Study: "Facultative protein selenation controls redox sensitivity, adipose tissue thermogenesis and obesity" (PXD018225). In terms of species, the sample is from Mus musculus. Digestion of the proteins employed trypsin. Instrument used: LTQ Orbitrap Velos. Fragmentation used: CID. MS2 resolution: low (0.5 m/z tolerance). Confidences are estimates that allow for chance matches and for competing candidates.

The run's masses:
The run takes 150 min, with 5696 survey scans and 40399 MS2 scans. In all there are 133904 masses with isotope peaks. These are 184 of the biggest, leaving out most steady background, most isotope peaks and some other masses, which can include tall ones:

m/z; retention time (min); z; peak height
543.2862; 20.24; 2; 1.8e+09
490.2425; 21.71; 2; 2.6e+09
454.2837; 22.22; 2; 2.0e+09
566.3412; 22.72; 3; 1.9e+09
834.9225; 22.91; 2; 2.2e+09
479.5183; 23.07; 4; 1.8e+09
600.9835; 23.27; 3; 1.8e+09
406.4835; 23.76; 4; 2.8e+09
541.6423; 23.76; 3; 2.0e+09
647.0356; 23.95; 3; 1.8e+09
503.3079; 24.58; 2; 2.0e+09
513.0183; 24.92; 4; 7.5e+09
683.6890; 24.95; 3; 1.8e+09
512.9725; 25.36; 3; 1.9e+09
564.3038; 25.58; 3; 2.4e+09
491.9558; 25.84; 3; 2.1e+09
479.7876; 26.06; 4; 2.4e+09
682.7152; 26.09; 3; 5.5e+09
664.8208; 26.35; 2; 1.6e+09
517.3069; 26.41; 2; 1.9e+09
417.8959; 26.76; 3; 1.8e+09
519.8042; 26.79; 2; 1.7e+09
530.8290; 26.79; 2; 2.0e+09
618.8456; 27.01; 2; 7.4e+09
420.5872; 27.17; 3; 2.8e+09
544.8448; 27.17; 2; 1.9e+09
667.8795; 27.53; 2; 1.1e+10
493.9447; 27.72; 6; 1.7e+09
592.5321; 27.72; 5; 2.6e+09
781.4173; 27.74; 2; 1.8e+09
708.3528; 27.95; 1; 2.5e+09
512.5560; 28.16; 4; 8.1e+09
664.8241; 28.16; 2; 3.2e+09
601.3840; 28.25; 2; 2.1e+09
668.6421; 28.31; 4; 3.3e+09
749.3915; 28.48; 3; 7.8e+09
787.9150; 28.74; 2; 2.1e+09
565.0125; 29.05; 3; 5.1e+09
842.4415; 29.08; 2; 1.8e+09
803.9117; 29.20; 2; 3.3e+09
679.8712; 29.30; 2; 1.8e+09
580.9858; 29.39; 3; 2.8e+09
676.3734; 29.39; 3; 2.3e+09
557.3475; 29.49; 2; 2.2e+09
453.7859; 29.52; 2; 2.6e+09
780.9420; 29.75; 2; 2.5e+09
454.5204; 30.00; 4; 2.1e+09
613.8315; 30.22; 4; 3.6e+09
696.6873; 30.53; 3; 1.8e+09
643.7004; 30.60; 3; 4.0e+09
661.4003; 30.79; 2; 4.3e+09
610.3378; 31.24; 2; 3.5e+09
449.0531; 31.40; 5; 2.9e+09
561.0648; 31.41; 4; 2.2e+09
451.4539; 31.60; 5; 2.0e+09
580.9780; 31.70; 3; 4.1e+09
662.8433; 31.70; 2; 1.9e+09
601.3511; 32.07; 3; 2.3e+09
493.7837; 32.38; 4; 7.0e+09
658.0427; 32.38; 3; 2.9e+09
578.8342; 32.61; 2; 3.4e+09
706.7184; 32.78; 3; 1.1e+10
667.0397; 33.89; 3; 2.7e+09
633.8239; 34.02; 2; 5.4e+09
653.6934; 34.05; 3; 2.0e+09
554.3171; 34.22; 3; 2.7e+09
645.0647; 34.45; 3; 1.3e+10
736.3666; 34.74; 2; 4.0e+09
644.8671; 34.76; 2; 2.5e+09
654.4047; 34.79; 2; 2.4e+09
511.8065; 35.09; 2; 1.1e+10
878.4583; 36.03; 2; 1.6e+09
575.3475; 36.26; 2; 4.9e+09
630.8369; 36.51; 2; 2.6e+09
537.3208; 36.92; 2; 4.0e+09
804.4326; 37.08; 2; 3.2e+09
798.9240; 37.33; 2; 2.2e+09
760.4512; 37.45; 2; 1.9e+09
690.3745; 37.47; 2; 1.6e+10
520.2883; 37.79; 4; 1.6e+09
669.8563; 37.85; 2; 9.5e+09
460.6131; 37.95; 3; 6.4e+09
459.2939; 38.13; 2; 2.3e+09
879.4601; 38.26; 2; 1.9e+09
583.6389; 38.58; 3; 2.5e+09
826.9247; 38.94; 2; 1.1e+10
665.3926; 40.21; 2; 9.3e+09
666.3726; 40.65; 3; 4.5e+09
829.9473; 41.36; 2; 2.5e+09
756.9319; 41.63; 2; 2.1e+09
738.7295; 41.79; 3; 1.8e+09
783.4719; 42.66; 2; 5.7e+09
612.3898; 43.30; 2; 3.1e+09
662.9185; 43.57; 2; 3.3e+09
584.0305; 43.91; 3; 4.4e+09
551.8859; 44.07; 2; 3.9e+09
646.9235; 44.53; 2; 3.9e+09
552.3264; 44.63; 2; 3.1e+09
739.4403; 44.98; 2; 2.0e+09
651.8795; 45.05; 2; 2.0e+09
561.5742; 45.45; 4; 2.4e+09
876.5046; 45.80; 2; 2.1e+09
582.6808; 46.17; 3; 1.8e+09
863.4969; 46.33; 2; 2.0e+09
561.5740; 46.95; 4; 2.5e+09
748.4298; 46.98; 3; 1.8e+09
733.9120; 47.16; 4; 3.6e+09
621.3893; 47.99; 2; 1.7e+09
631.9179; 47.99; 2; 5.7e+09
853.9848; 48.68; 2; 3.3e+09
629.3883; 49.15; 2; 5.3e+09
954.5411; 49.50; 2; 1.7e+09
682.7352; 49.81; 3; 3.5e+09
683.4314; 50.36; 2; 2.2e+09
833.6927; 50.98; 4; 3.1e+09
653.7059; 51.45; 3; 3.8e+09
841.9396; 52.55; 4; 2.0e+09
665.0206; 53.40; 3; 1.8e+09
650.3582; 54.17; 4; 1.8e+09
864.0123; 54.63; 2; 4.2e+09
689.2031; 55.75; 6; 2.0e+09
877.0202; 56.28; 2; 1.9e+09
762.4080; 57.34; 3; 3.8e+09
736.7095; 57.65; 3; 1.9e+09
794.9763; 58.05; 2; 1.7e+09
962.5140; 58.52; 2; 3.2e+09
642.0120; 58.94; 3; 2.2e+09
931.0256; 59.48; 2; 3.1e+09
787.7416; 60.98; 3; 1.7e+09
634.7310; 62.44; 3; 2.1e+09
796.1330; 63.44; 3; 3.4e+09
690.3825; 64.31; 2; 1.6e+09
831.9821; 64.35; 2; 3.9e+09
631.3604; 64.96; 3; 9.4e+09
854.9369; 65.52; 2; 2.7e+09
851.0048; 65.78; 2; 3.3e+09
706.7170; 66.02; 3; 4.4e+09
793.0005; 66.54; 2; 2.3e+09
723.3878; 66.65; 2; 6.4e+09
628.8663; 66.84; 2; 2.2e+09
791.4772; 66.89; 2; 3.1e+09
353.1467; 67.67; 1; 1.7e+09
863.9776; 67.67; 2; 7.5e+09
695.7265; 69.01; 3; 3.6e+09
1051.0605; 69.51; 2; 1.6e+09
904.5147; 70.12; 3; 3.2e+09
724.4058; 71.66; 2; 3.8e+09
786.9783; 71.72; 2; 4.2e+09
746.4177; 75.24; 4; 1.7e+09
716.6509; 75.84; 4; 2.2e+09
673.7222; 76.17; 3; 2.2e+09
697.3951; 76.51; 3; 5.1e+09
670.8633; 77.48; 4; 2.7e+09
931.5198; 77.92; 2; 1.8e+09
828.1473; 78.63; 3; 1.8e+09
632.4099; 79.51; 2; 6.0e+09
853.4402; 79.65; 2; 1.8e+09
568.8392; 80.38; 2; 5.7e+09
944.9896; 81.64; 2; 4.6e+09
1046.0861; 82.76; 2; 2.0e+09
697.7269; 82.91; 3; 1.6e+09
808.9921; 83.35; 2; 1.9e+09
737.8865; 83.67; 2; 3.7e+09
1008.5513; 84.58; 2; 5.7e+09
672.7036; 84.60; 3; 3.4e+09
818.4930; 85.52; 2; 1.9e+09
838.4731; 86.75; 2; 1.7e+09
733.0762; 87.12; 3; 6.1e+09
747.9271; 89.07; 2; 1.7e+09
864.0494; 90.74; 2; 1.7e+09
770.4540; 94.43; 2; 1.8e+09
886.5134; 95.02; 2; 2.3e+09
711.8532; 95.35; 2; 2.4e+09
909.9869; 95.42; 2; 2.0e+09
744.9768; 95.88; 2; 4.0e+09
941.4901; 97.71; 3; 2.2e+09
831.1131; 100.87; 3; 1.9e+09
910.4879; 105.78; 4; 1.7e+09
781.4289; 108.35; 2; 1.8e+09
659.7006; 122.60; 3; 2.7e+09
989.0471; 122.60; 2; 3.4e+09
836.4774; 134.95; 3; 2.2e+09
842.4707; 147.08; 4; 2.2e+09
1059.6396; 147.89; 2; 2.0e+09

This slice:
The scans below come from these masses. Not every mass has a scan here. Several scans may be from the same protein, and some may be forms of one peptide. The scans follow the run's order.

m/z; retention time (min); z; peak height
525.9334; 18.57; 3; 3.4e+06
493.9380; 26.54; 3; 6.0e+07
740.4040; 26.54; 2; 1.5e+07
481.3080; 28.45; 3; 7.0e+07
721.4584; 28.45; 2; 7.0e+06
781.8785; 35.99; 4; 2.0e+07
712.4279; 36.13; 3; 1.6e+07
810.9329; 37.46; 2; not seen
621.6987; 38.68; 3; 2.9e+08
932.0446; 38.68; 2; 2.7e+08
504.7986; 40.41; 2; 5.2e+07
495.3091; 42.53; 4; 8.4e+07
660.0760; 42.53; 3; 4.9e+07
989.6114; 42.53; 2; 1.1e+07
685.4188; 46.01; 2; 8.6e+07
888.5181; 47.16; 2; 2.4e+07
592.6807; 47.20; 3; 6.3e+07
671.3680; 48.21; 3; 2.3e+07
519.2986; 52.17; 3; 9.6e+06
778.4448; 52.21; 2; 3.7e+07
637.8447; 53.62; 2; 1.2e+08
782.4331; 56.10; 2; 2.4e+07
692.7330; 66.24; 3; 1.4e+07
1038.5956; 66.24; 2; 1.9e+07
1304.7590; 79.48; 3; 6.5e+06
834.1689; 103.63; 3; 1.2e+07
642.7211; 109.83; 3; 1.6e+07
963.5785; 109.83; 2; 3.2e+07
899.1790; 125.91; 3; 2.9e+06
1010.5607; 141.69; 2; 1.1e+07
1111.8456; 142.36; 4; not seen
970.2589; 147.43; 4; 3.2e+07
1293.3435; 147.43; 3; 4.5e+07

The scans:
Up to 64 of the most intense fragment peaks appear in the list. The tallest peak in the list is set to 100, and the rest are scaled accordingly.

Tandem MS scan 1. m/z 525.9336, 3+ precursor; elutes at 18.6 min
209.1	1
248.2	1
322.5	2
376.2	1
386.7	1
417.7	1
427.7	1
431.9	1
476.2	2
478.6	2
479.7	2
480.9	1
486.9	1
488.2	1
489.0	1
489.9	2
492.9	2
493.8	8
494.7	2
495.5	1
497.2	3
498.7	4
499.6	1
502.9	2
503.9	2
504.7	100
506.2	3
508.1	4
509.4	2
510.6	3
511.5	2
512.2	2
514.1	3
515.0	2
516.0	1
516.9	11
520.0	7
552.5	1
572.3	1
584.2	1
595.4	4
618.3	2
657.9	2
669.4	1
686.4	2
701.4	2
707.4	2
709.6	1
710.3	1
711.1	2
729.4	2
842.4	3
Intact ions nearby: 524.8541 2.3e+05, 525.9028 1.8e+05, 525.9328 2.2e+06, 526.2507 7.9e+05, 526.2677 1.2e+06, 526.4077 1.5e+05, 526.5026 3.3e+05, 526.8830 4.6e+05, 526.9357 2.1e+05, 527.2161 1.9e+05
Peaks accounted for: b6++ (502.9); b8++ (657.9); b9++ (701.4); b2-H2O+ (497.2); b6-H2O++ (493.8)
Putative peptide: [TMT6plex]-REEM[Oxidation]VNYFSR - very high, 99%
Source protein: N-alpha-acetyltransferase 35, NatC auxiliary subunit (Naa35, Q6PHQ8)

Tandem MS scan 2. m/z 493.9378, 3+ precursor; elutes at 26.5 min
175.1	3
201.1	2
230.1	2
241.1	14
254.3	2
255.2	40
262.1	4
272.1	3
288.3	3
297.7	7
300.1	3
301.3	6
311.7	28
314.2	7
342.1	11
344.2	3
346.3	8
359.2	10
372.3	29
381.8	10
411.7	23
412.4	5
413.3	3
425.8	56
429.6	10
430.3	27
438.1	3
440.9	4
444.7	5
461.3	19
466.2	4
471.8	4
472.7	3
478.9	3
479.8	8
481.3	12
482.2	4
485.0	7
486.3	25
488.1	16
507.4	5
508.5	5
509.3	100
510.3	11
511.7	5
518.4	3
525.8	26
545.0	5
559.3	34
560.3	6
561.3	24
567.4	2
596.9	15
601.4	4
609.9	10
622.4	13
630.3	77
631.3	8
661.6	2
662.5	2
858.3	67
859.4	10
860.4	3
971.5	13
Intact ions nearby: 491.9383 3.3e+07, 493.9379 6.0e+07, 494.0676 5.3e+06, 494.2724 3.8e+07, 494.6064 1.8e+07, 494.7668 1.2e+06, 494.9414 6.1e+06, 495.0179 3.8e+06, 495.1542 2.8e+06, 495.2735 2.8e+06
Peaks accounted for: y1+ (175.1); y2+ (288.3); y3+ (359.2); y4+ (430.3); y5+ (559.3); y6+ (630.3); y7+ (858.3); y7++ (429.6); y8+ (971.5); y8++ (486.3); b1+ (301.3); b2+ (372.3); b3+ (509.3); b3++ (255.2); b4+ (622.4); b4++ (311.7); b5++ (425.8); b6++ (461.3); b7++ (525.8); b8++ (561.3); b9++ (596.9); y3-NH3+ (342.1); a2+ (344.2); a3+ (481.3); precursor-H2O+++ (488.1); b3+ isotope (510.3); y5+ isotope (560.3); y6+ isotope (631.3); y7+ isotope (859.4)
Putative peptide: [TMT6plex]-AAHLC[Nethylmaleimide]AEAALR - very high, 99%
Source protein: Proliferation-associated protein 2G4 (Pa2g4, P50580)

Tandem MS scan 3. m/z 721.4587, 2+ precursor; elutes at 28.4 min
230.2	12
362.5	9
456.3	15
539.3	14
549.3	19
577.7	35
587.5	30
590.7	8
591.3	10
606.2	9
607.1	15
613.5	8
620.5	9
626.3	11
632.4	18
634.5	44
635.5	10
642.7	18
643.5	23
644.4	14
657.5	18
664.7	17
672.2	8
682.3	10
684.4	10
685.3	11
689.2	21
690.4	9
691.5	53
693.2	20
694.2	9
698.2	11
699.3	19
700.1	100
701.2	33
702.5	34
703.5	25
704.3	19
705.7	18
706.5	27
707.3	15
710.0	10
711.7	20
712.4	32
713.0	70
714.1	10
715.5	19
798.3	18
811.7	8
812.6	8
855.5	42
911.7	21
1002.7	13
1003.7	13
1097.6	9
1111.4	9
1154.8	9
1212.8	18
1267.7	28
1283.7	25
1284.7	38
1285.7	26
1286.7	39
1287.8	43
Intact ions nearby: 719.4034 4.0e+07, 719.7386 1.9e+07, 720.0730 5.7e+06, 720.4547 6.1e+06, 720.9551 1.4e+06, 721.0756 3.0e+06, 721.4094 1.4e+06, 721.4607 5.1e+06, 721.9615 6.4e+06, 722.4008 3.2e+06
Peaks accounted for: y7+ (798.3); y8+ (855.5); b1+ (587.5); b5+ (911.7); b6+ (1097.6); b7+ (1154.8); b8+ (1267.7); b8++ (634.5); y6-NH3+ (684.4); precursor-H2O++ (712.4)
Putative peptide: [TMT6plex]-K[TMT6plex]GPAVWGLR - very high, 98%
Source protein: 5-taurinomethyluridine-[tRNA] synthase subunit MTO1, mitochondrial (Mto1, Q923Z3)

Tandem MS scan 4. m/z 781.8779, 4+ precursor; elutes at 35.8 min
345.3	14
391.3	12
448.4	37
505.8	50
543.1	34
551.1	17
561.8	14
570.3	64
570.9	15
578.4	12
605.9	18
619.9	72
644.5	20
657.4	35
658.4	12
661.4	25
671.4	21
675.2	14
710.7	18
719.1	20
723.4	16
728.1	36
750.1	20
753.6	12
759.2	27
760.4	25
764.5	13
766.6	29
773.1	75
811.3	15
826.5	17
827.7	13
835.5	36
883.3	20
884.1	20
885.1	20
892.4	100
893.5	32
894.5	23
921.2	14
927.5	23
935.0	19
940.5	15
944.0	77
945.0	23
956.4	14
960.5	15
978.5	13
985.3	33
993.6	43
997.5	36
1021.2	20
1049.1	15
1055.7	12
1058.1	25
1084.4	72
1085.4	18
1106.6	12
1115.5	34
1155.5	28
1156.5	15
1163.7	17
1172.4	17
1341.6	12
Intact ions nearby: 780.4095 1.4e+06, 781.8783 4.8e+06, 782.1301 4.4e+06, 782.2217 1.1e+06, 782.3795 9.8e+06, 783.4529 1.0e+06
Peaks accounted for: y3+ (345.3); y7+ (811.3); y8+ (940.5); y9+ (997.5); y10+ (1084.4); y11+ (1155.5); y11++ (578.4); y12+ (1341.6); y12++ (671.4); y17++ (944.0); y18++ (993.6); y19++ (1058.1); y20++ (1115.5); y21++ (1172.4); b4+ (644.5); b5++ (391.3); b6++ (448.4); b7++ (505.8); b8++ (570.3); b9++ (619.9); b13++ (835.5); b14++ (892.4); b15++ (985.3); b16++ (1021.2); b23+++ (927.5); b13-H2O++ (826.5); b14-H2O++ (883.3); b3+ or y10++ (543.1); b11++ or y13++ (728.1); y10+ isotope (1085.4); y11+ isotope (1156.5)
Putative peptide: [TMT6plex]-LLSTHNDEVTDNTNWASGEDDHVVAR - very high, 99%
Source protein: Peroxisomal membrane protein PEX13 (Pex13, Q9D0K1)

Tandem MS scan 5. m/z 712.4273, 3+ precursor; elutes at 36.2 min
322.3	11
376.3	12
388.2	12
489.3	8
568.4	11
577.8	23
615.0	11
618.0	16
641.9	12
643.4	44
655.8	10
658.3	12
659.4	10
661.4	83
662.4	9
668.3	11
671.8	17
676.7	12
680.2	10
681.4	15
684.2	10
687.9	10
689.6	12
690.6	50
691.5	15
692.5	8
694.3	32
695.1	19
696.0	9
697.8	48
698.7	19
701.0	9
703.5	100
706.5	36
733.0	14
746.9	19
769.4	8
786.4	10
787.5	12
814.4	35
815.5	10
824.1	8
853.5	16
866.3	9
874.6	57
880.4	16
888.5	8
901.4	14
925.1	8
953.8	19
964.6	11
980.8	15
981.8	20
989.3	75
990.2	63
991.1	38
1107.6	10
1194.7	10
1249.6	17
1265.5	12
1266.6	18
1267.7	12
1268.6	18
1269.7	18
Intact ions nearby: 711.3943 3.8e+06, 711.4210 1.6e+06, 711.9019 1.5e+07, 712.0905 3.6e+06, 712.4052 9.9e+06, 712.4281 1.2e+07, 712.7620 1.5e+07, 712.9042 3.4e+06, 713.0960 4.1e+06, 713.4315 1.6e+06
Peaks accounted for: y1+ (376.3); y2+ (489.3); y4+ (643.4); y6+ (853.5); y7+ (981.8); y9++ (618.0); y10++ (661.4); y12++ (769.4); y14++ (874.6); y15++ (925.1); b2+ (388.2); b6+ (814.4); b7+ (901.4); b9++ (577.8); b10++ (641.9); b11++ (690.6); b12++ (746.9); b14++ (824.1); b15++ (880.4); y7-NH3+ (964.6); b13-H2O++ or a6+ (786.4); precursor-H2O+++ (706.5); b6+ isotope (815.5)
Putative peptide: [TMT6plex]-GTPISESPRQPLPGLK[TMT6plex] - very high, 99%
Source protein: Utrophin (Utrn, E9Q6R7)

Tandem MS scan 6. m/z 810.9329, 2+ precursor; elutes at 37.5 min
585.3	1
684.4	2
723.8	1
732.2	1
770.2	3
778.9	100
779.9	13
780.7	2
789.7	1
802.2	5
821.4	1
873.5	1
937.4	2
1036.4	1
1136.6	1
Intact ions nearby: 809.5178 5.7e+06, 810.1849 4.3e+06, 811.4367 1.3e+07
Peaks accounted for: b4+ (585.3); b5+ (684.4); b9+ (1136.6)
Putative peptide: [TMT6plex]-LGNAVHAMIM[Oxidation]YR - moderate, 75%; or [TMT6plex]-LGNAVHAM[Oxidation]IMYR - very low, 15%
The site of the modification is ambiguous.
Source protein: Carnitine O-palmitoyltransferase 1, muscle isoform (Cpt1b, Q924X2)

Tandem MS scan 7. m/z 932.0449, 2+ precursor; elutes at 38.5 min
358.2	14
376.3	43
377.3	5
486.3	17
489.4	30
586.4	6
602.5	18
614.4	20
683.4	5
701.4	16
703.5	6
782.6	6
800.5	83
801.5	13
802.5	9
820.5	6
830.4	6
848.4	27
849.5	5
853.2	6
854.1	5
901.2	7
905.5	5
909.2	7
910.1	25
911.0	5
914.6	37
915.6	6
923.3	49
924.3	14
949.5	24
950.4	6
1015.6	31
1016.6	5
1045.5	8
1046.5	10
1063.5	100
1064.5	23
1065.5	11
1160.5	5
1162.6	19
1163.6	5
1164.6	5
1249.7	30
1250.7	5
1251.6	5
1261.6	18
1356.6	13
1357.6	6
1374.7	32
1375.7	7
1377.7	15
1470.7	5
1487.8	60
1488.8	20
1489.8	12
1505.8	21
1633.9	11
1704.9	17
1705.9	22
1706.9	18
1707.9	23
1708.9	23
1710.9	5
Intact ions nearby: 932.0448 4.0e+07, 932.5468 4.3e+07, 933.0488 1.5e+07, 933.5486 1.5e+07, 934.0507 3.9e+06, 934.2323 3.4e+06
Peaks accounted for: y1+ (376.3); y2+ (489.4); y3+ (602.5); y4+ (703.5); y5+ (800.5); y6+ (914.6); y7+ (1015.6); y8+ (1162.6); y9+ (1249.7); y10+ (1377.7); y11+ (1505.8); b1+ (358.2); b2+ (486.3); b3+ (614.4); b4+ (701.4); b5+ (848.4); b6+ (949.5); b7+ (1063.5); b8+ (1160.5); b9+ (1261.6); b10+ (1374.7); b11+ (1487.8); y5-H2O+ (782.6); b4-H2O+ (683.4); b5-H2O+ (830.4); b7-H2O+ (1045.5); b7-NH3+ (1046.5); b10-H2O+ (1356.6); b11-NH3+ (1470.7); a3+ (586.4); a5+ (820.5); precursor-H2O++ (923.3); y1+ isotope (377.3); y5+ isotope (801.5); b5+ isotope (849.5); y6+ isotope (915.6); b6+ isotope (950.4); y7+ isotope (1016.6); b7+ isotope (1064.5); y8+ isotope (1163.6); y9+ isotope (1250.7); b10+ isotope (1375.7)
Putative peptide: [TMT6plex]-QQQSFTNPTLIK[TMT6plex] - very high, 99%
Source protein: Peroxisomal membrane protein PEX13 (Pex13, Q9D0K1)

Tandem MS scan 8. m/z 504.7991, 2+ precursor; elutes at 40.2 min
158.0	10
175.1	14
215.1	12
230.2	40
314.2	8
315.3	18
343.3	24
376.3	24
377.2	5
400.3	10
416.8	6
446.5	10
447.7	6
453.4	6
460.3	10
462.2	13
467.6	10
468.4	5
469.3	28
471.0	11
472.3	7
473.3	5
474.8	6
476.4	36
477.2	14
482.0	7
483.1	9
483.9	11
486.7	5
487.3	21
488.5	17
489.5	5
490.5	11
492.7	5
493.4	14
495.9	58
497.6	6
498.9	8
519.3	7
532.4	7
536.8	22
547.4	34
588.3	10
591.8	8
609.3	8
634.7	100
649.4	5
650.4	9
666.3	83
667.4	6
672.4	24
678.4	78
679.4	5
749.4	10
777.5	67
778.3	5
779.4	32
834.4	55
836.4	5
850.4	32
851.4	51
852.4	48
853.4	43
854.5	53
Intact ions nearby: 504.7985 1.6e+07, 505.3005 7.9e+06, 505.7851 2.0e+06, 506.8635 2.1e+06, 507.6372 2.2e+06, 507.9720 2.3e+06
Peaks accounted for: y1+ (175.1); y4+ (462.2); y5+ (609.3); y6+ (666.3); b1+ (343.3); b2+ (400.3); b3+ (547.4); b4+ (678.4); b5+ (777.5); b6+ (834.4); y1-NH3+ (158.0); y2-NH3+ (215.1); y3-NH3+ (314.2); a1+ (315.3); a3+ (519.3); a4+ (650.4); a5+ (749.4); precursor-H2O++ (495.9); y6+ isotope (667.4); b4+ isotope (679.4); b5+ isotope (778.3)
Putative peptide: [TMT6plex]-LGFMVGR - very high, 99%
Source protein: 5-taurinomethyluridine-[tRNA] synthase subunit MTO1, mitochondrial (Mto1, Q923Z3)

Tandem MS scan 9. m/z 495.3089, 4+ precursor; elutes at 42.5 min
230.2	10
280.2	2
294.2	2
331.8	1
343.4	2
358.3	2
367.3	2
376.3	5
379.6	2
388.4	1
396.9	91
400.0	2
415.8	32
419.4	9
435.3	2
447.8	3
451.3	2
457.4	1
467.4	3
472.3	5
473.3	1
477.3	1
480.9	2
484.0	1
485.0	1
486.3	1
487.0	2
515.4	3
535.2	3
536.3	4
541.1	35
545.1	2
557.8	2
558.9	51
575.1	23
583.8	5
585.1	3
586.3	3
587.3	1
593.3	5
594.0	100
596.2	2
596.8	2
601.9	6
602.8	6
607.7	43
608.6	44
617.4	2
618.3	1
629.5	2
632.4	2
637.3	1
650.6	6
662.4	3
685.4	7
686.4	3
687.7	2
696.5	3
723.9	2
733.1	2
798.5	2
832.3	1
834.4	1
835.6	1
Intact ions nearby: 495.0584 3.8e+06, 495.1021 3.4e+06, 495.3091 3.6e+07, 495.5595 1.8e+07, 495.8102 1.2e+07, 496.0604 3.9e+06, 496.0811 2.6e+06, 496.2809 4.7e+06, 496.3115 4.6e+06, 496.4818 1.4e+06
Peaks accounted for: y1+ (376.3); y4++ (396.9); y7++ (575.1); y9++ (696.5); b3++ (415.8); b4++ (472.3); b5++ (536.3); b6++ (594.0); b7++ (650.6); y2-NH3+ (515.4); y3-NH3+ (662.4)
Putative peptide: [TMT6plex]-K[TMT6plex]QDLQDLFRK[TMT6plex] - very high, 99%
Source protein: Carnitine O-palmitoyltransferase 1, muscle isoform (Cpt1b, Q924X2)

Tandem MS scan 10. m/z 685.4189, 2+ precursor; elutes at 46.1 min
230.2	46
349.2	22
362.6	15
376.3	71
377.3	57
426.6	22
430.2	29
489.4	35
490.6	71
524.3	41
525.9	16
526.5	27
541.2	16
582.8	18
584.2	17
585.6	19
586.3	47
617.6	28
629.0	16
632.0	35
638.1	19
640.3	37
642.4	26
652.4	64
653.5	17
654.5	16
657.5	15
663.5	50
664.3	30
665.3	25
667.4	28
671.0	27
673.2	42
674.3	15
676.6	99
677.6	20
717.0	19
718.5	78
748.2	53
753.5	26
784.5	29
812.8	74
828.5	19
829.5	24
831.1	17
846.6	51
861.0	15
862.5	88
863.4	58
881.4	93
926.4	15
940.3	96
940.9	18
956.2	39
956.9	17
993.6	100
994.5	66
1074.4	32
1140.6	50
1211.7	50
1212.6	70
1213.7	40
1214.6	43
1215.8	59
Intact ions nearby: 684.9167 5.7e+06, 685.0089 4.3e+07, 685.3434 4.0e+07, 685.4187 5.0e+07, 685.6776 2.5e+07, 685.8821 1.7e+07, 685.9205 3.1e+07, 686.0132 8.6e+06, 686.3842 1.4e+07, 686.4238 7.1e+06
Peaks accounted for: y1+ (376.3); y2+ (489.4); y4+ (718.5); y5+ (846.6); y6+ (993.6); b2+ (524.3); b3+ (652.4); b4+ (753.5); b5+ (881.4); y5-H2O+ (828.5); y5-NH3+ (829.5); a1+ (349.2); precursor-H2O++ (676.6); b3+ isotope (653.5)
Putative peptide: [TMT6plex]-FFQTQIK[TMT6plex] - very high, 99%
Source protein: Long-chain-fatty-acid--CoA ligase 5 (Acsl5, Q8JZR0)

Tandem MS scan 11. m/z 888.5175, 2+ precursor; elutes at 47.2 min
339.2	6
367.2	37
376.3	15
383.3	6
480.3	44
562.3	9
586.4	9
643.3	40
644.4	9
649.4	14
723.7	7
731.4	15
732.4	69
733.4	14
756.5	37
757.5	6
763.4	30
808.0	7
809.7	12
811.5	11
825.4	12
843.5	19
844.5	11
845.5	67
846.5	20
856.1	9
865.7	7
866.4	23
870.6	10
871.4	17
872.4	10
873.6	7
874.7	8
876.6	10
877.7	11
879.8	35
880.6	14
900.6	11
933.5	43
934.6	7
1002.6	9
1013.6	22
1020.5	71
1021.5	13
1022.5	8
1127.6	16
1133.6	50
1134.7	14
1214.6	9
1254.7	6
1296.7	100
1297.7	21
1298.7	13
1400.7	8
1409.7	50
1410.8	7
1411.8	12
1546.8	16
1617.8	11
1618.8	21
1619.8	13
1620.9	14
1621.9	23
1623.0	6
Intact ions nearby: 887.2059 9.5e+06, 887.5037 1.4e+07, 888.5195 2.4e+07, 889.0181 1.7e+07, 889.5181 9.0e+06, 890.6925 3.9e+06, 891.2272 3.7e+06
Peaks accounted for: y1+ (376.3); y2+ (562.3); y3+ (649.4); y4+ (763.4); y5+ (876.6); y6+ (933.5); y7+ (1020.5); y8+ (1133.6); y9+ (1296.7); y10+ (1409.7); b1+ (367.2); b2+ (480.3); b3+ (643.3); b4+ (756.5); b5+ (843.5); b6+ (900.6); b7+ (1013.6); b8+ (1127.6); b9+ (1214.6); b10+ (1400.7); y7-H2O+ (1002.6); b5-H2O+ (825.4); a1+ (339.2); precursor-H2O++ (879.8); b3+ isotope (644.4); b4+ isotope (757.5); b5+ isotope (844.5); y6+ isotope (934.6); y7+ isotope (1021.5); y8+ isotope (1134.7); y9+ isotope (1297.7); y10+ isotope (1410.8)
Putative peptide: [TMT6plex]-HIYLSGINSWK[TMT6plex] - very high, 99%
Source protein: Carnitine O-palmitoyltransferase 1, muscle isoform (Cpt1b, Q924X2)

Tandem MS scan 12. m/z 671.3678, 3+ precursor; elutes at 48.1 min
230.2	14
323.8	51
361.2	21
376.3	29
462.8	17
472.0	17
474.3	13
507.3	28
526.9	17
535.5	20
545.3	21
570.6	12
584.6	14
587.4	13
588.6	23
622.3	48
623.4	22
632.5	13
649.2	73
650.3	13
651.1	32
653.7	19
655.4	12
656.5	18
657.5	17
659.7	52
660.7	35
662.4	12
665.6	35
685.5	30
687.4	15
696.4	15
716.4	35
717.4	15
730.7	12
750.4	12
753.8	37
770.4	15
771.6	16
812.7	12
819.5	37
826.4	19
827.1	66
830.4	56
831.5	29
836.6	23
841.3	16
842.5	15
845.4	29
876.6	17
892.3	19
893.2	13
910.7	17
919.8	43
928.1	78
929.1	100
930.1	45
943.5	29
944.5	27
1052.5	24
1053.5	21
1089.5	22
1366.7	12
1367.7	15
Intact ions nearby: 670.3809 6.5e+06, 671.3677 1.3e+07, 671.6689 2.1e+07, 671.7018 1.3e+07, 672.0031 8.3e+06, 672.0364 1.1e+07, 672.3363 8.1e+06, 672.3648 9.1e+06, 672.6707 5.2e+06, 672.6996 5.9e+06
Peaks accounted for: y5++ (323.8); y9++ (535.5); y11++ (649.2); b2+ (474.3); b3+ (587.4); b4+ (716.4); b5+ (830.4); b6+ (943.5); b10+ (1366.7); b14++ (919.8); b14-H2O++ (910.7); y3+ or b1+ (361.2); y14++ or b12++ (826.4); precursor-H2O+++ (665.6); b4+ isotope (717.4); b5+ isotope (831.5)
Putative peptide: [TMT6plex]-MILENIPNPDREVSR - very high, 99%
Source protein: N-alpha-acetyltransferase 35, NatC auxiliary subunit (Naa35, Q6PHQ8)

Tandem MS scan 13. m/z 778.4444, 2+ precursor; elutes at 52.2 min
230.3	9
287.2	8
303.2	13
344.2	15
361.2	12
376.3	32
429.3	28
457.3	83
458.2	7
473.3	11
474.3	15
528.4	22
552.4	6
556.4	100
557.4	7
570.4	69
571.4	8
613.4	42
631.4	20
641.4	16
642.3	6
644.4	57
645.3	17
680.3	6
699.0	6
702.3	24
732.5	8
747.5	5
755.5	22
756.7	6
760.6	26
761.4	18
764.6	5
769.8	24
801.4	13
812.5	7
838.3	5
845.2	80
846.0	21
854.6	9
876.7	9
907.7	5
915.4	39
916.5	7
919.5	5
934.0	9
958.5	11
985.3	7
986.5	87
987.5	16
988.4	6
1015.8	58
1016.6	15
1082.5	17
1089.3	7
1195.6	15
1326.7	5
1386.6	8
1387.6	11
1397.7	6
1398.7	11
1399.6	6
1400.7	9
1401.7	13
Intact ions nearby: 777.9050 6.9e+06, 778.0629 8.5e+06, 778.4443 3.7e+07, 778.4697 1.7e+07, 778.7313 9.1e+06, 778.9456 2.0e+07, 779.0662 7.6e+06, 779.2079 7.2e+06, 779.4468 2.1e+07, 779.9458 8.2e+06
Peaks accounted for: y1+ (376.3); y2+ (473.3); y3+ (570.4); y4+ (641.4); y5+ (755.5); y6+ (854.6); y7+ (1082.5); y8+ (1195.6); b1+ (361.2); b2+ (474.3); b3+ (702.3); b4+ (801.4); b5+ (915.4); b6+ (986.5); y3-H2O+ (552.4); a6+ (958.5); y3+ isotope (571.4); y4+ isotope (642.3); b5+ isotope (916.5); b6+ isotope (987.5)
Putative peptide: [TMT6plex]-MLC[Nethylmaleimide]VNAPPK[TMT6plex] - very high, 99%
Source protein: Protein FAM98A (Fam98a, Q3TJZ6)

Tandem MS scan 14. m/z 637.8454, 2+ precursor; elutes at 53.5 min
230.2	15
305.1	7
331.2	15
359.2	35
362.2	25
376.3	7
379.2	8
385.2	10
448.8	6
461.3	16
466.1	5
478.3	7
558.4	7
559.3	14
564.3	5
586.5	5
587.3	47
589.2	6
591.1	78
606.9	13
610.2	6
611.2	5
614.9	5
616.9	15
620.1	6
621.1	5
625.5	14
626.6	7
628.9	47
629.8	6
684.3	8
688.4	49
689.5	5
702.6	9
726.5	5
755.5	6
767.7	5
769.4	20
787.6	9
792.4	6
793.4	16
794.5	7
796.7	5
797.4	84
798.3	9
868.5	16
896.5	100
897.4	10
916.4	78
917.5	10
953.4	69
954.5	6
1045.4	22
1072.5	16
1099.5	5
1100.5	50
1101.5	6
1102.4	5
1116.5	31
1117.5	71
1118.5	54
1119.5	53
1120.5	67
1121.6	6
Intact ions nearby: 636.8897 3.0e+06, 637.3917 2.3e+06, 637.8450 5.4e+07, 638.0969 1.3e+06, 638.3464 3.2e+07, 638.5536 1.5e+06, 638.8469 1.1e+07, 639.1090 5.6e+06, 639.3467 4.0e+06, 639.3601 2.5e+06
Peaks accounted for: y3+ (379.2); y4+ (478.3); y6+ (688.4); y7+ (916.4); b1+ (359.2); b2+ (587.3); b3+ (684.3); b4+ (797.4); b5+ (896.5); b6+ (953.4); b7+ (1100.5); y2-NH3+ (305.1); y3-NH3+ (362.2); y4-NH3+ (461.3); a1+ (331.2); a2+ (559.3); a4+ (769.4); a5+ (868.5); a7+ (1072.5); precursor-H2O++ (628.9); y6+ isotope (689.5); b4+ isotope (798.3); b5+ isotope (897.4); y7+ isotope (917.5); b6+ isotope (954.5); b7+ isotope (1101.5)
Putative peptide: [TMT6plex]-EC[Nethylmaleimide]PIVGFR - very high, 99%
Source protein: Utrophin (Utrn, E9Q6R7)

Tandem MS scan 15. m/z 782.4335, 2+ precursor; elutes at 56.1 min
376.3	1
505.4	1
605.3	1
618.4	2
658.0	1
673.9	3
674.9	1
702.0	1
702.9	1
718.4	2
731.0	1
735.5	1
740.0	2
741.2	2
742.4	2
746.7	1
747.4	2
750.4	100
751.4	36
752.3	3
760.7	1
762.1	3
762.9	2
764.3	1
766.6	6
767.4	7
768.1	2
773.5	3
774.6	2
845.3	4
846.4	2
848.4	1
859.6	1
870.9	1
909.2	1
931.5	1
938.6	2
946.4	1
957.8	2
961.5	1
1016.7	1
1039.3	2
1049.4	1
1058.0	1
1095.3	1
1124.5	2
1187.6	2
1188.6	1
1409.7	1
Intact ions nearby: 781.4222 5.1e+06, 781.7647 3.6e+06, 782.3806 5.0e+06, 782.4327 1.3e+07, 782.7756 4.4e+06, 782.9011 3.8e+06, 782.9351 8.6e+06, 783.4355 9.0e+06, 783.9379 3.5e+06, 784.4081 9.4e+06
Peaks accounted for: y4+ (747.4); precursor-H2O++ (773.5)
Putative peptide: [TMT6plex]-M[Oxidation]C[Nethylmaleimide]LVEIEK[TMT6plex] - high, 90%
Source protein: NADH-ubiquinone oxidoreductase 75 kDa subunit, mitochondrial (Ndufs1, Q91VD9)

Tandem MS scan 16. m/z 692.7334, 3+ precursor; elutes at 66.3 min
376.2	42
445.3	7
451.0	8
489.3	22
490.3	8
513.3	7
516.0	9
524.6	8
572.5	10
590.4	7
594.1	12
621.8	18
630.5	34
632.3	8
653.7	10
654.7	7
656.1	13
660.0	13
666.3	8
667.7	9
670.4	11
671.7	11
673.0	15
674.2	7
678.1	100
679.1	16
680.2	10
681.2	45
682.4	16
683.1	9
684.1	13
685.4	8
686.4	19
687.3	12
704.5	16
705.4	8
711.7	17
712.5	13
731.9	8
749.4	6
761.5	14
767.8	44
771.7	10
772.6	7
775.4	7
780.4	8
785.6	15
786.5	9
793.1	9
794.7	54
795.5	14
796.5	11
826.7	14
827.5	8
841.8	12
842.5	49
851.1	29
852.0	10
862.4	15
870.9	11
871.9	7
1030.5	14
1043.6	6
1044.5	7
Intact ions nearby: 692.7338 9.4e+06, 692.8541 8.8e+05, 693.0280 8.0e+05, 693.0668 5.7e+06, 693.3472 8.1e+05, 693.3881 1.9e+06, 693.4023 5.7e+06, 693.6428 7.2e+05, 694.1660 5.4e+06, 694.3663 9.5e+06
Peaks accounted for: y1+ (376.2); y2+ (489.3); y3+ (590.4); y4+ (704.5); y12++ (767.8); b2+ (445.3); b8+ (1043.6); b10++ (630.5); b13++ (794.7); b14++ (851.1); b6-H2O+ (749.4); b8-H2O++ (513.3); b11-H2O++ (678.1); b13-H2O++ (785.6); y2+ isotope (490.3); y4+ isotope (705.4)
Putative peptide: [TMT6plex]-SQPGPAYLDTLNTLK[TMT6plex] - very high, 99%
Source protein: Utrophin (Utrn, E9Q6R7)

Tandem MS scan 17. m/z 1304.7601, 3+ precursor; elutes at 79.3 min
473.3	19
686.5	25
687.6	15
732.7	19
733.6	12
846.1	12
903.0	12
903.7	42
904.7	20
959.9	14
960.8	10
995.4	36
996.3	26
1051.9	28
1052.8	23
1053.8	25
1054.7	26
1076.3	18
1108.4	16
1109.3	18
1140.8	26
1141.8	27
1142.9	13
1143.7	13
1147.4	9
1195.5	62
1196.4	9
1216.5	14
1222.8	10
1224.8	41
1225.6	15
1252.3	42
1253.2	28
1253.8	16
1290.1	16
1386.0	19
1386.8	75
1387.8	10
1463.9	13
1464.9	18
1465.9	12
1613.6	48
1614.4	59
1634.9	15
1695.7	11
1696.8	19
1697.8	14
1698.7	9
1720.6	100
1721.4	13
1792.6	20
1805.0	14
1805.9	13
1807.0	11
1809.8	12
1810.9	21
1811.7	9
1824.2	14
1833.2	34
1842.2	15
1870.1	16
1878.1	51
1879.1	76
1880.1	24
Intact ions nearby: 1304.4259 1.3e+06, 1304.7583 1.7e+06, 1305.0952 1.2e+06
Peaks accounted for: y2+ (473.3); y19++ (1290.1); y21++ (1386.8); b4+ (1140.8); b9++ (959.9); b21++ (1634.9); b23++ (1720.6); b12-H2O++ (1108.4)
Putative peptide: [TMT6plex]-K[TMT6plex]K[TMT6plex]PVPPK[TMT6plex]PEDLSVIC[Nethylmaleimide]FTSGTTGDPK[TMT6plex] - low, 60%
Source protein: Long-chain-fatty-acid--CoA ligase 5 (Acsl5, Q8JZR0), if the peptide is right

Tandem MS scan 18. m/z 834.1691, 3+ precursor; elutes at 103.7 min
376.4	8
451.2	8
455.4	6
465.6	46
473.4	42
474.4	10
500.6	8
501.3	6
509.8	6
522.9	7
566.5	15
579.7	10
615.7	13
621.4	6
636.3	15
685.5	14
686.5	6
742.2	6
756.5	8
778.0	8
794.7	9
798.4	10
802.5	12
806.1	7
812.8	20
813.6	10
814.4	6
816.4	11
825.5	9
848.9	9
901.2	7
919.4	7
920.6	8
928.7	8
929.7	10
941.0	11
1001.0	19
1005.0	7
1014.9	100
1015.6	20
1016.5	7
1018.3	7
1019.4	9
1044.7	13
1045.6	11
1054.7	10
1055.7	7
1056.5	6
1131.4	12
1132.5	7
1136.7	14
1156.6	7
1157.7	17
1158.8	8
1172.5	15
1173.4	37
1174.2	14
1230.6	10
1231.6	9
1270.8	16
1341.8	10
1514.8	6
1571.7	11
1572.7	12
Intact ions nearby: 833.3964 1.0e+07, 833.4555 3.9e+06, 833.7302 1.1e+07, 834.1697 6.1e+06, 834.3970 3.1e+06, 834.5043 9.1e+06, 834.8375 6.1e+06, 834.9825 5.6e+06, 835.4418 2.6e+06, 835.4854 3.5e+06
Peaks accounted for: y1+ (376.4); y2+ (473.4); y4+ (929.7); y4++ (465.6); y5+ (1044.7); y5++ (522.9); y6+ (1157.7); y6++ (579.7); y7+ (1270.8); y7++ (636.3); y8++ (685.5); y9++ (742.2); y13++ (941.0); b2+ (621.4); b5+ (919.4); b6+ (1018.3); b6++ (509.8); b7+ (1131.4); b7++ (566.5); b8+ (1230.6); b8++ (615.7); b11+ (1571.7); b13++ (1014.9); y2-H2O+ (455.4); y2+ isotope (474.4); y5+ isotope (1045.6); b7+ isotope (1132.5); y6+ isotope (1158.8); b8+ isotope (1231.6); b11+ isotope (1572.7)
Putative peptide: [TMT6plex]-YC[Nethylmaleimide]PNSVLVIIDVK[TMT6plex]PK[TMT6plex] - very high, 99%
Source protein: 26S proteasome non-ATPase regulatory subunit 7 (Psmd7, P26516)

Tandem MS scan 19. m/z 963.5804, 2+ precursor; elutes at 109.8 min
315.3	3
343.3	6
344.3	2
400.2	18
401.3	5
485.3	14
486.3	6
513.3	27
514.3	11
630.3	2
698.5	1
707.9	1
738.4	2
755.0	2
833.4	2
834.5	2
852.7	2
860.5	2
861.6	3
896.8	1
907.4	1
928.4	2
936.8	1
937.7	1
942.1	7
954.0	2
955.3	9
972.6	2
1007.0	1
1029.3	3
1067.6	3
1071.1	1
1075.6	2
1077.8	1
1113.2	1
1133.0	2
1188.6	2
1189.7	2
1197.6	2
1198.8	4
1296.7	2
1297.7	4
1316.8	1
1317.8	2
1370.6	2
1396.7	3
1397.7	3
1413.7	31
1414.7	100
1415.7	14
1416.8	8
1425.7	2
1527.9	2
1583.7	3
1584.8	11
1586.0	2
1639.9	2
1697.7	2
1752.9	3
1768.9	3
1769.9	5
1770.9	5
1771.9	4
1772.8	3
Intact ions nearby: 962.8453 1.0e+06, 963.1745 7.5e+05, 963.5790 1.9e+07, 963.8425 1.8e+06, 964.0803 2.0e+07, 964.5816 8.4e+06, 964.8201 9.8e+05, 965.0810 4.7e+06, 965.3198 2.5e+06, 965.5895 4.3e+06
Peaks accounted for: y3+ (401.3); y7+ (860.5); y10+ (1188.6); y12+ (1413.7); y14+ (1583.7); b1+ (343.3); b2+ (400.2); b3+ (513.3); b9+ (1197.6); b10+ (1296.7); a1+ (315.3); a3+ (485.3); precursor-NH3++ (955.3); b3+ isotope (514.3); y10+ isotope (1189.7)
Putative peptide: [TMT6plex]-LGIPQNTLMVQTLLR - very high, 99%
Source protein: FAST kinase domain-containing protein 2, mitochondrial (Fastkd2, Q922E6)

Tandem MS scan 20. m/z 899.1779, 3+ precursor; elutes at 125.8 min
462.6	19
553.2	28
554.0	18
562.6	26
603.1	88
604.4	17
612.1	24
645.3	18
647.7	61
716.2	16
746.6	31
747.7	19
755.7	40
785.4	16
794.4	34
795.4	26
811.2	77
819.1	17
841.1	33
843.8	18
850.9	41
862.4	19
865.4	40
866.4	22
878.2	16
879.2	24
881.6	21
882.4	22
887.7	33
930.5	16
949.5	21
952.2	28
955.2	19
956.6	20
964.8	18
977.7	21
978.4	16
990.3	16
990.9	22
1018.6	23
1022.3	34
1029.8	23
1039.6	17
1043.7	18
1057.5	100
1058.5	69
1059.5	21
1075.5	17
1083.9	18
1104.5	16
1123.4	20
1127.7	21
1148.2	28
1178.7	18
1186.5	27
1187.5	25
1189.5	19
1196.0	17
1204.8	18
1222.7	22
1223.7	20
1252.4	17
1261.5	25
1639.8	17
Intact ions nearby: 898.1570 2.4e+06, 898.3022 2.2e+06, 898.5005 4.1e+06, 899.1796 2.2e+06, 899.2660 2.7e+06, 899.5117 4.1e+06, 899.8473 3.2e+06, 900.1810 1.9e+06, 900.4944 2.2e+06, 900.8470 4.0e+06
Peaks accounted for: y9+ (1057.5); y10+ (1186.5); b6+ (794.4); b8+ (1022.3); b10+ (1222.7); b11++ (647.7); b13++ (755.7); b20++ (1148.2); b21++ (1204.8); b22++ (1261.5); b13-H2O++ (746.6); b14-H2O++ (811.2); b22-H2O++ (1252.4); y9+ isotope (1058.5); y10+ isotope (1187.5); b10+ isotope (1223.7)
Putative peptide: [TMT6plex]-VPAALLEVTVADTEPTQTQTLLR - high, 90%
Source protein: Piezo-type mechanosensitive ion channel component 1 (Piezo1, E2JF22)

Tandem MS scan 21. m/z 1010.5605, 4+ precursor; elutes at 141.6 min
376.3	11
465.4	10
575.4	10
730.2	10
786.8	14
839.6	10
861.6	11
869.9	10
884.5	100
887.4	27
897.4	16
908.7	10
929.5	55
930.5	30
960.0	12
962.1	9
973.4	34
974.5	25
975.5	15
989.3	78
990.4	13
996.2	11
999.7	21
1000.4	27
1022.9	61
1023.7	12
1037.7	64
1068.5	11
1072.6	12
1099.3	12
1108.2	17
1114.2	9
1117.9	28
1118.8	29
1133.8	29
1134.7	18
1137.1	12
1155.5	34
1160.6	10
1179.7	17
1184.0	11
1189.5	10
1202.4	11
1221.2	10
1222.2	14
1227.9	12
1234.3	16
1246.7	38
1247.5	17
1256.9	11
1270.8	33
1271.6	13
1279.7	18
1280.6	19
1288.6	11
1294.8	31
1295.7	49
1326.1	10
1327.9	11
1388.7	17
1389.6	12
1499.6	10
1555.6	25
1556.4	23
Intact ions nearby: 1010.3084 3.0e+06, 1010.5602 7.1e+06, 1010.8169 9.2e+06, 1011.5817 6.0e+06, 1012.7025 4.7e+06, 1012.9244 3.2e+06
Peaks accounted for: y1+ (376.3); y3+ (575.4); y6+ (929.5); y6++ (465.4); y10+ (1388.7); y18++ (1184.0); y19++ (1234.3); y22+++ (1022.9); b7+ (973.4); b9++ (730.2); b10++ (786.8); b16++ (1133.8); b19++ (1326.1); b19+++ (884.5); b22+++ (999.7); b23++ (1555.6); b23+++ (1037.7); b26+++ (1155.5); y6+ isotope (930.5); b7+ isotope (974.5); y10+ isotope (1389.6)
Putative peptide: [TMT6plex]-ESLGELDK[TMT6plex]QLTTYLTDRIDAFQLPQEAQK[TMT6plex] via the M+1 peak - high, 85%
Source protein: Utrophin (Utrn, E9Q6R7)

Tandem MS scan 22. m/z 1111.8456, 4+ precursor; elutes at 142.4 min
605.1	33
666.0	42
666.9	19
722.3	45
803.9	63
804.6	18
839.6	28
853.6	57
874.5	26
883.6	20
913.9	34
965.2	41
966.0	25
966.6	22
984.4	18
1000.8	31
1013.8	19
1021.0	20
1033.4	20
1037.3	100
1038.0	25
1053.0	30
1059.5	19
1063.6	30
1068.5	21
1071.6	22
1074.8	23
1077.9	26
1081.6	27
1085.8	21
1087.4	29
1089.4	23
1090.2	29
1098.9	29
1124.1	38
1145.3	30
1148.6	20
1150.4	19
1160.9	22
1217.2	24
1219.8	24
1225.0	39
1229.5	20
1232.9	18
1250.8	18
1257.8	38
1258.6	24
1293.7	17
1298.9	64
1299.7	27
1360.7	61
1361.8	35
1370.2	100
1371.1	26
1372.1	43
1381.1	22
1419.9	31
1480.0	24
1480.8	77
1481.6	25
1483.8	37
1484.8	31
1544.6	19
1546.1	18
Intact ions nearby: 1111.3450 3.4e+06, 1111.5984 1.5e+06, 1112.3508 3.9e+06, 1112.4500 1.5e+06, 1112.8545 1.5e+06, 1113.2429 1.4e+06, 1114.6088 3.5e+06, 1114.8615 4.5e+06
Peaks accounted for: none
Putative peptide: none found

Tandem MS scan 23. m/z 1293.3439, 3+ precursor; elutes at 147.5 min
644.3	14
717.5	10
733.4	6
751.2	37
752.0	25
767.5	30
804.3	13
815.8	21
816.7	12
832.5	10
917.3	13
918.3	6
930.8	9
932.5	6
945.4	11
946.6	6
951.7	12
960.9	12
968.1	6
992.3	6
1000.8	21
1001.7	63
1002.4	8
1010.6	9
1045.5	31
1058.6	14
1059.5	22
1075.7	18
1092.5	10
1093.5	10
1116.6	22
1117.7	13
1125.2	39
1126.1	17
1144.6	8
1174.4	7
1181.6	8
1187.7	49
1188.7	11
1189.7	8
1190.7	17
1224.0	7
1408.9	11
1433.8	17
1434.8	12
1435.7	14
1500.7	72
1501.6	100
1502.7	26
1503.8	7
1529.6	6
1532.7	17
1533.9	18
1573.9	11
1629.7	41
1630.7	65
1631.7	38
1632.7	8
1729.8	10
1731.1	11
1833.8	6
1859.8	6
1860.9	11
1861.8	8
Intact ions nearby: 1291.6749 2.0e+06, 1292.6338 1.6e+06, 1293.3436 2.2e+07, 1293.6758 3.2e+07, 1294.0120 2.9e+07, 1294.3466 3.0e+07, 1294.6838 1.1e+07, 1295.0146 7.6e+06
Peaks accounted for: y3+ (733.4); y4+ (804.3); y5+ (932.5); y6+ (1045.5); y7+ (1144.6); y11+ (1500.7); y12+ (1629.7); y14+ (1859.8); b7+ (832.5); b8+ (945.4); b9+ (1058.6); b10+ (1187.7); b12+ (1433.8); b13+ (1532.7); b17++ (960.9); b19++ (1075.7); b20++ (1125.2); b14-NH3+ (1630.7); b17-H2O++ (951.7); b8+ isotope (946.6); b10+ isotope (1188.7); b12+ isotope (1434.8); b13+ isotope (1533.9); b14-NH3+ isotope (1631.7)
Putative peptide: [TMT6plex]-TGTAASNLIEVFVDGQSVMVEPGTTVLQAC[Nethylmaleimide]EK[TMT6plex] - high, 90%
Source protein: NADH-ubiquinone oxidoreductase 75 kDa subunit, mitochondrial (Ndufs1, Q91VD9)

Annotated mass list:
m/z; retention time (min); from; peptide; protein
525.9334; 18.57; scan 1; [TMT6plex]-REEM[Oxidation]VNYFSR; Naa35
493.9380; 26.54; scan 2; [TMT6plex]-AAHLC[Nethylmaleimide]AEAALR; Pa2g4
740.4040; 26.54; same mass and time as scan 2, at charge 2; [TMT6plex]-AAHLC[Nethylmaleimide]AEAALR; Pa2g4
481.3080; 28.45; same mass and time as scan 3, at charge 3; [TMT6plex]-K[TMT6plex]GPAVWGLR; Mto1
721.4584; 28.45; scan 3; [TMT6plex]-K[TMT6plex]GPAVWGLR; Mto1
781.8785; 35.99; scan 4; [TMT6plex]-LLSTHNDEVTDNTNWASGEDDHVVAR; Pex13
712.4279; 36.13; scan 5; [TMT6plex]-GTPISESPRQPLPGLK[TMT6plex]; Utrn
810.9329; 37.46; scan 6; [TMT6plex]-LGNAVHAMIM[Oxidation]YR (site uncertain); Cpt1b
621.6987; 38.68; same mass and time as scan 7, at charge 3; [TMT6plex]-QQQSFTNPTLIK[TMT6plex]; Pex13
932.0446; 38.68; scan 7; [TMT6plex]-QQQSFTNPTLIK[TMT6plex]; Pex13
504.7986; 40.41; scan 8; [TMT6plex]-LGFMVGR; Mto1
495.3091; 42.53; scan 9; [TMT6plex]-K[TMT6plex]QDLQDLFRK[TMT6plex]; Cpt1b
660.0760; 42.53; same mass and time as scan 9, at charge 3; [TMT6plex]-K[TMT6plex]QDLQDLFRK[TMT6plex]; Cpt1b
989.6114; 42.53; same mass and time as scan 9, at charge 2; [TMT6plex]-K[TMT6plex]QDLQDLFRK[TMT6plex]; Cpt1b
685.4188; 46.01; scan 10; [TMT6plex]-FFQTQIK[TMT6plex]; Acsl5
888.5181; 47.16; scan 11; [TMT6plex]-HIYLSGINSWK[TMT6plex]; Cpt1b
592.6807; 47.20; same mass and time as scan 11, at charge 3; [TMT6plex]-HIYLSGINSWK[TMT6plex]; Cpt1b
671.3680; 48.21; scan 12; [TMT6plex]-MILENIPNPDREVSR; Naa35
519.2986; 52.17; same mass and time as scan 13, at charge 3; [TMT6plex]-MLC[Nethylmaleimide]VNAPPK[TMT6plex]; Fam98a
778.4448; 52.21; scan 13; [TMT6plex]-MLC[Nethylmaleimide]VNAPPK[TMT6plex]; Fam98a
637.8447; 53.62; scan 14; [TMT6plex]-EC[Nethylmaleimide]PIVGFR; Utrn
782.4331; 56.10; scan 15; [TMT6plex]-M[Oxidation]C[Nethylmaleimide]LVEIEK[TMT6plex]; Ndufs1
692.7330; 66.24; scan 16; [TMT6plex]-SQPGPAYLDTLNTLK[TMT6plex]; Utrn
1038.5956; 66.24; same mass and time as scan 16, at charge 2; [TMT6plex]-SQPGPAYLDTLNTLK[TMT6plex]; Utrn
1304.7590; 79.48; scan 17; [TMT6plex]-K[TMT6plex]K[TMT6plex]PVPPK[TMT6plex]PEDLSVIC[Nethylmaleimide]FTSGTTGDPK[TMT6plex] (uncertain); Acsl5, if the peptide is right
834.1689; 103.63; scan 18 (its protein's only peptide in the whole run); [TMT6plex]-YC[Nethylmaleimide]PNSVLVIIDVK[TMT6plex]PK[TMT6plex]; Psmd7 (rests on one peptide)
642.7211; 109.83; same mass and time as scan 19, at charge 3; [TMT6plex]-LGIPQNTLMVQTLLR; Fastkd2
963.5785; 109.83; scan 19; [TMT6plex]-LGIPQNTLMVQTLLR; Fastkd2
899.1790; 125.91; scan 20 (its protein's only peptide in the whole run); [TMT6plex]-VPAALLEVTVADTEPTQTQTLLR; Piezo1 (rests on one peptide)
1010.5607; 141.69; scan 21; [TMT6plex]-ESLGELDK[TMT6plex]QLTTYLTDRIDAFQLPQEAQK[TMT6plex] via the M+1 peak; Utrn
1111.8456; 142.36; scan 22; unassigned; -
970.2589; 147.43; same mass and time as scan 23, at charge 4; [TMT6plex]-TGTAASNLIEVFVDGQSVMVEPGTTVLQAC[Nethylmaleimide]EK[TMT6plex]; Ndufs1
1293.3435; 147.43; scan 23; [TMT6plex]-TGTAASNLIEVFVDGQSVMVEPGTTVLQAC[Nethylmaleimide]EK[TMT6plex]; Ndufs1

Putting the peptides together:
- Scans 1 and 12: 2 peptides of N-alpha-acetyltransferase 35, NatC auxiliary subunit (Naa35, Q6PHQ8). These scans cover residues 322-331 and 668-682 of its 725 residues.
- Scans 3 and 8: 2 peptides of 5-taurinomethyluridine-[tRNA] synthase subunit MTO1, mitochondrial (Mto1, Q923Z3). These scans cover residues 117-125 and 227-233 of its 669 residues.
- Scans 4 and 7: 2 peptides of Peroxisomal membrane protein PEX13 (Pex13, Q9D0K1). These scans cover residues 255-280 and 353-364 of its 405 residues.
- Scans 5, 14, 16 and 21: 4 peptides of Utrophin (Utrn, E9Q6R7). These scans cover residues 823-838, 906-920, 1351-1379 and 3073-3080 of its 3430 residues.
- Scans 6, 9 and 11: 3 peptides of Carnitine O-palmitoyltransferase 1, muscle isoform (Cpt1b, Q924X2). These scans cover residues 30-40, 274-285 and 626-635 of its 772 residues.
- Scans 15 and 23: 2 peptides of NADH-ubiquinone oxidoreductase 75 kDa subunit, mitochondrial (Ndufs1, Q91VD9). These scans cover residues 24-55 and 77-84 of its 727 residues.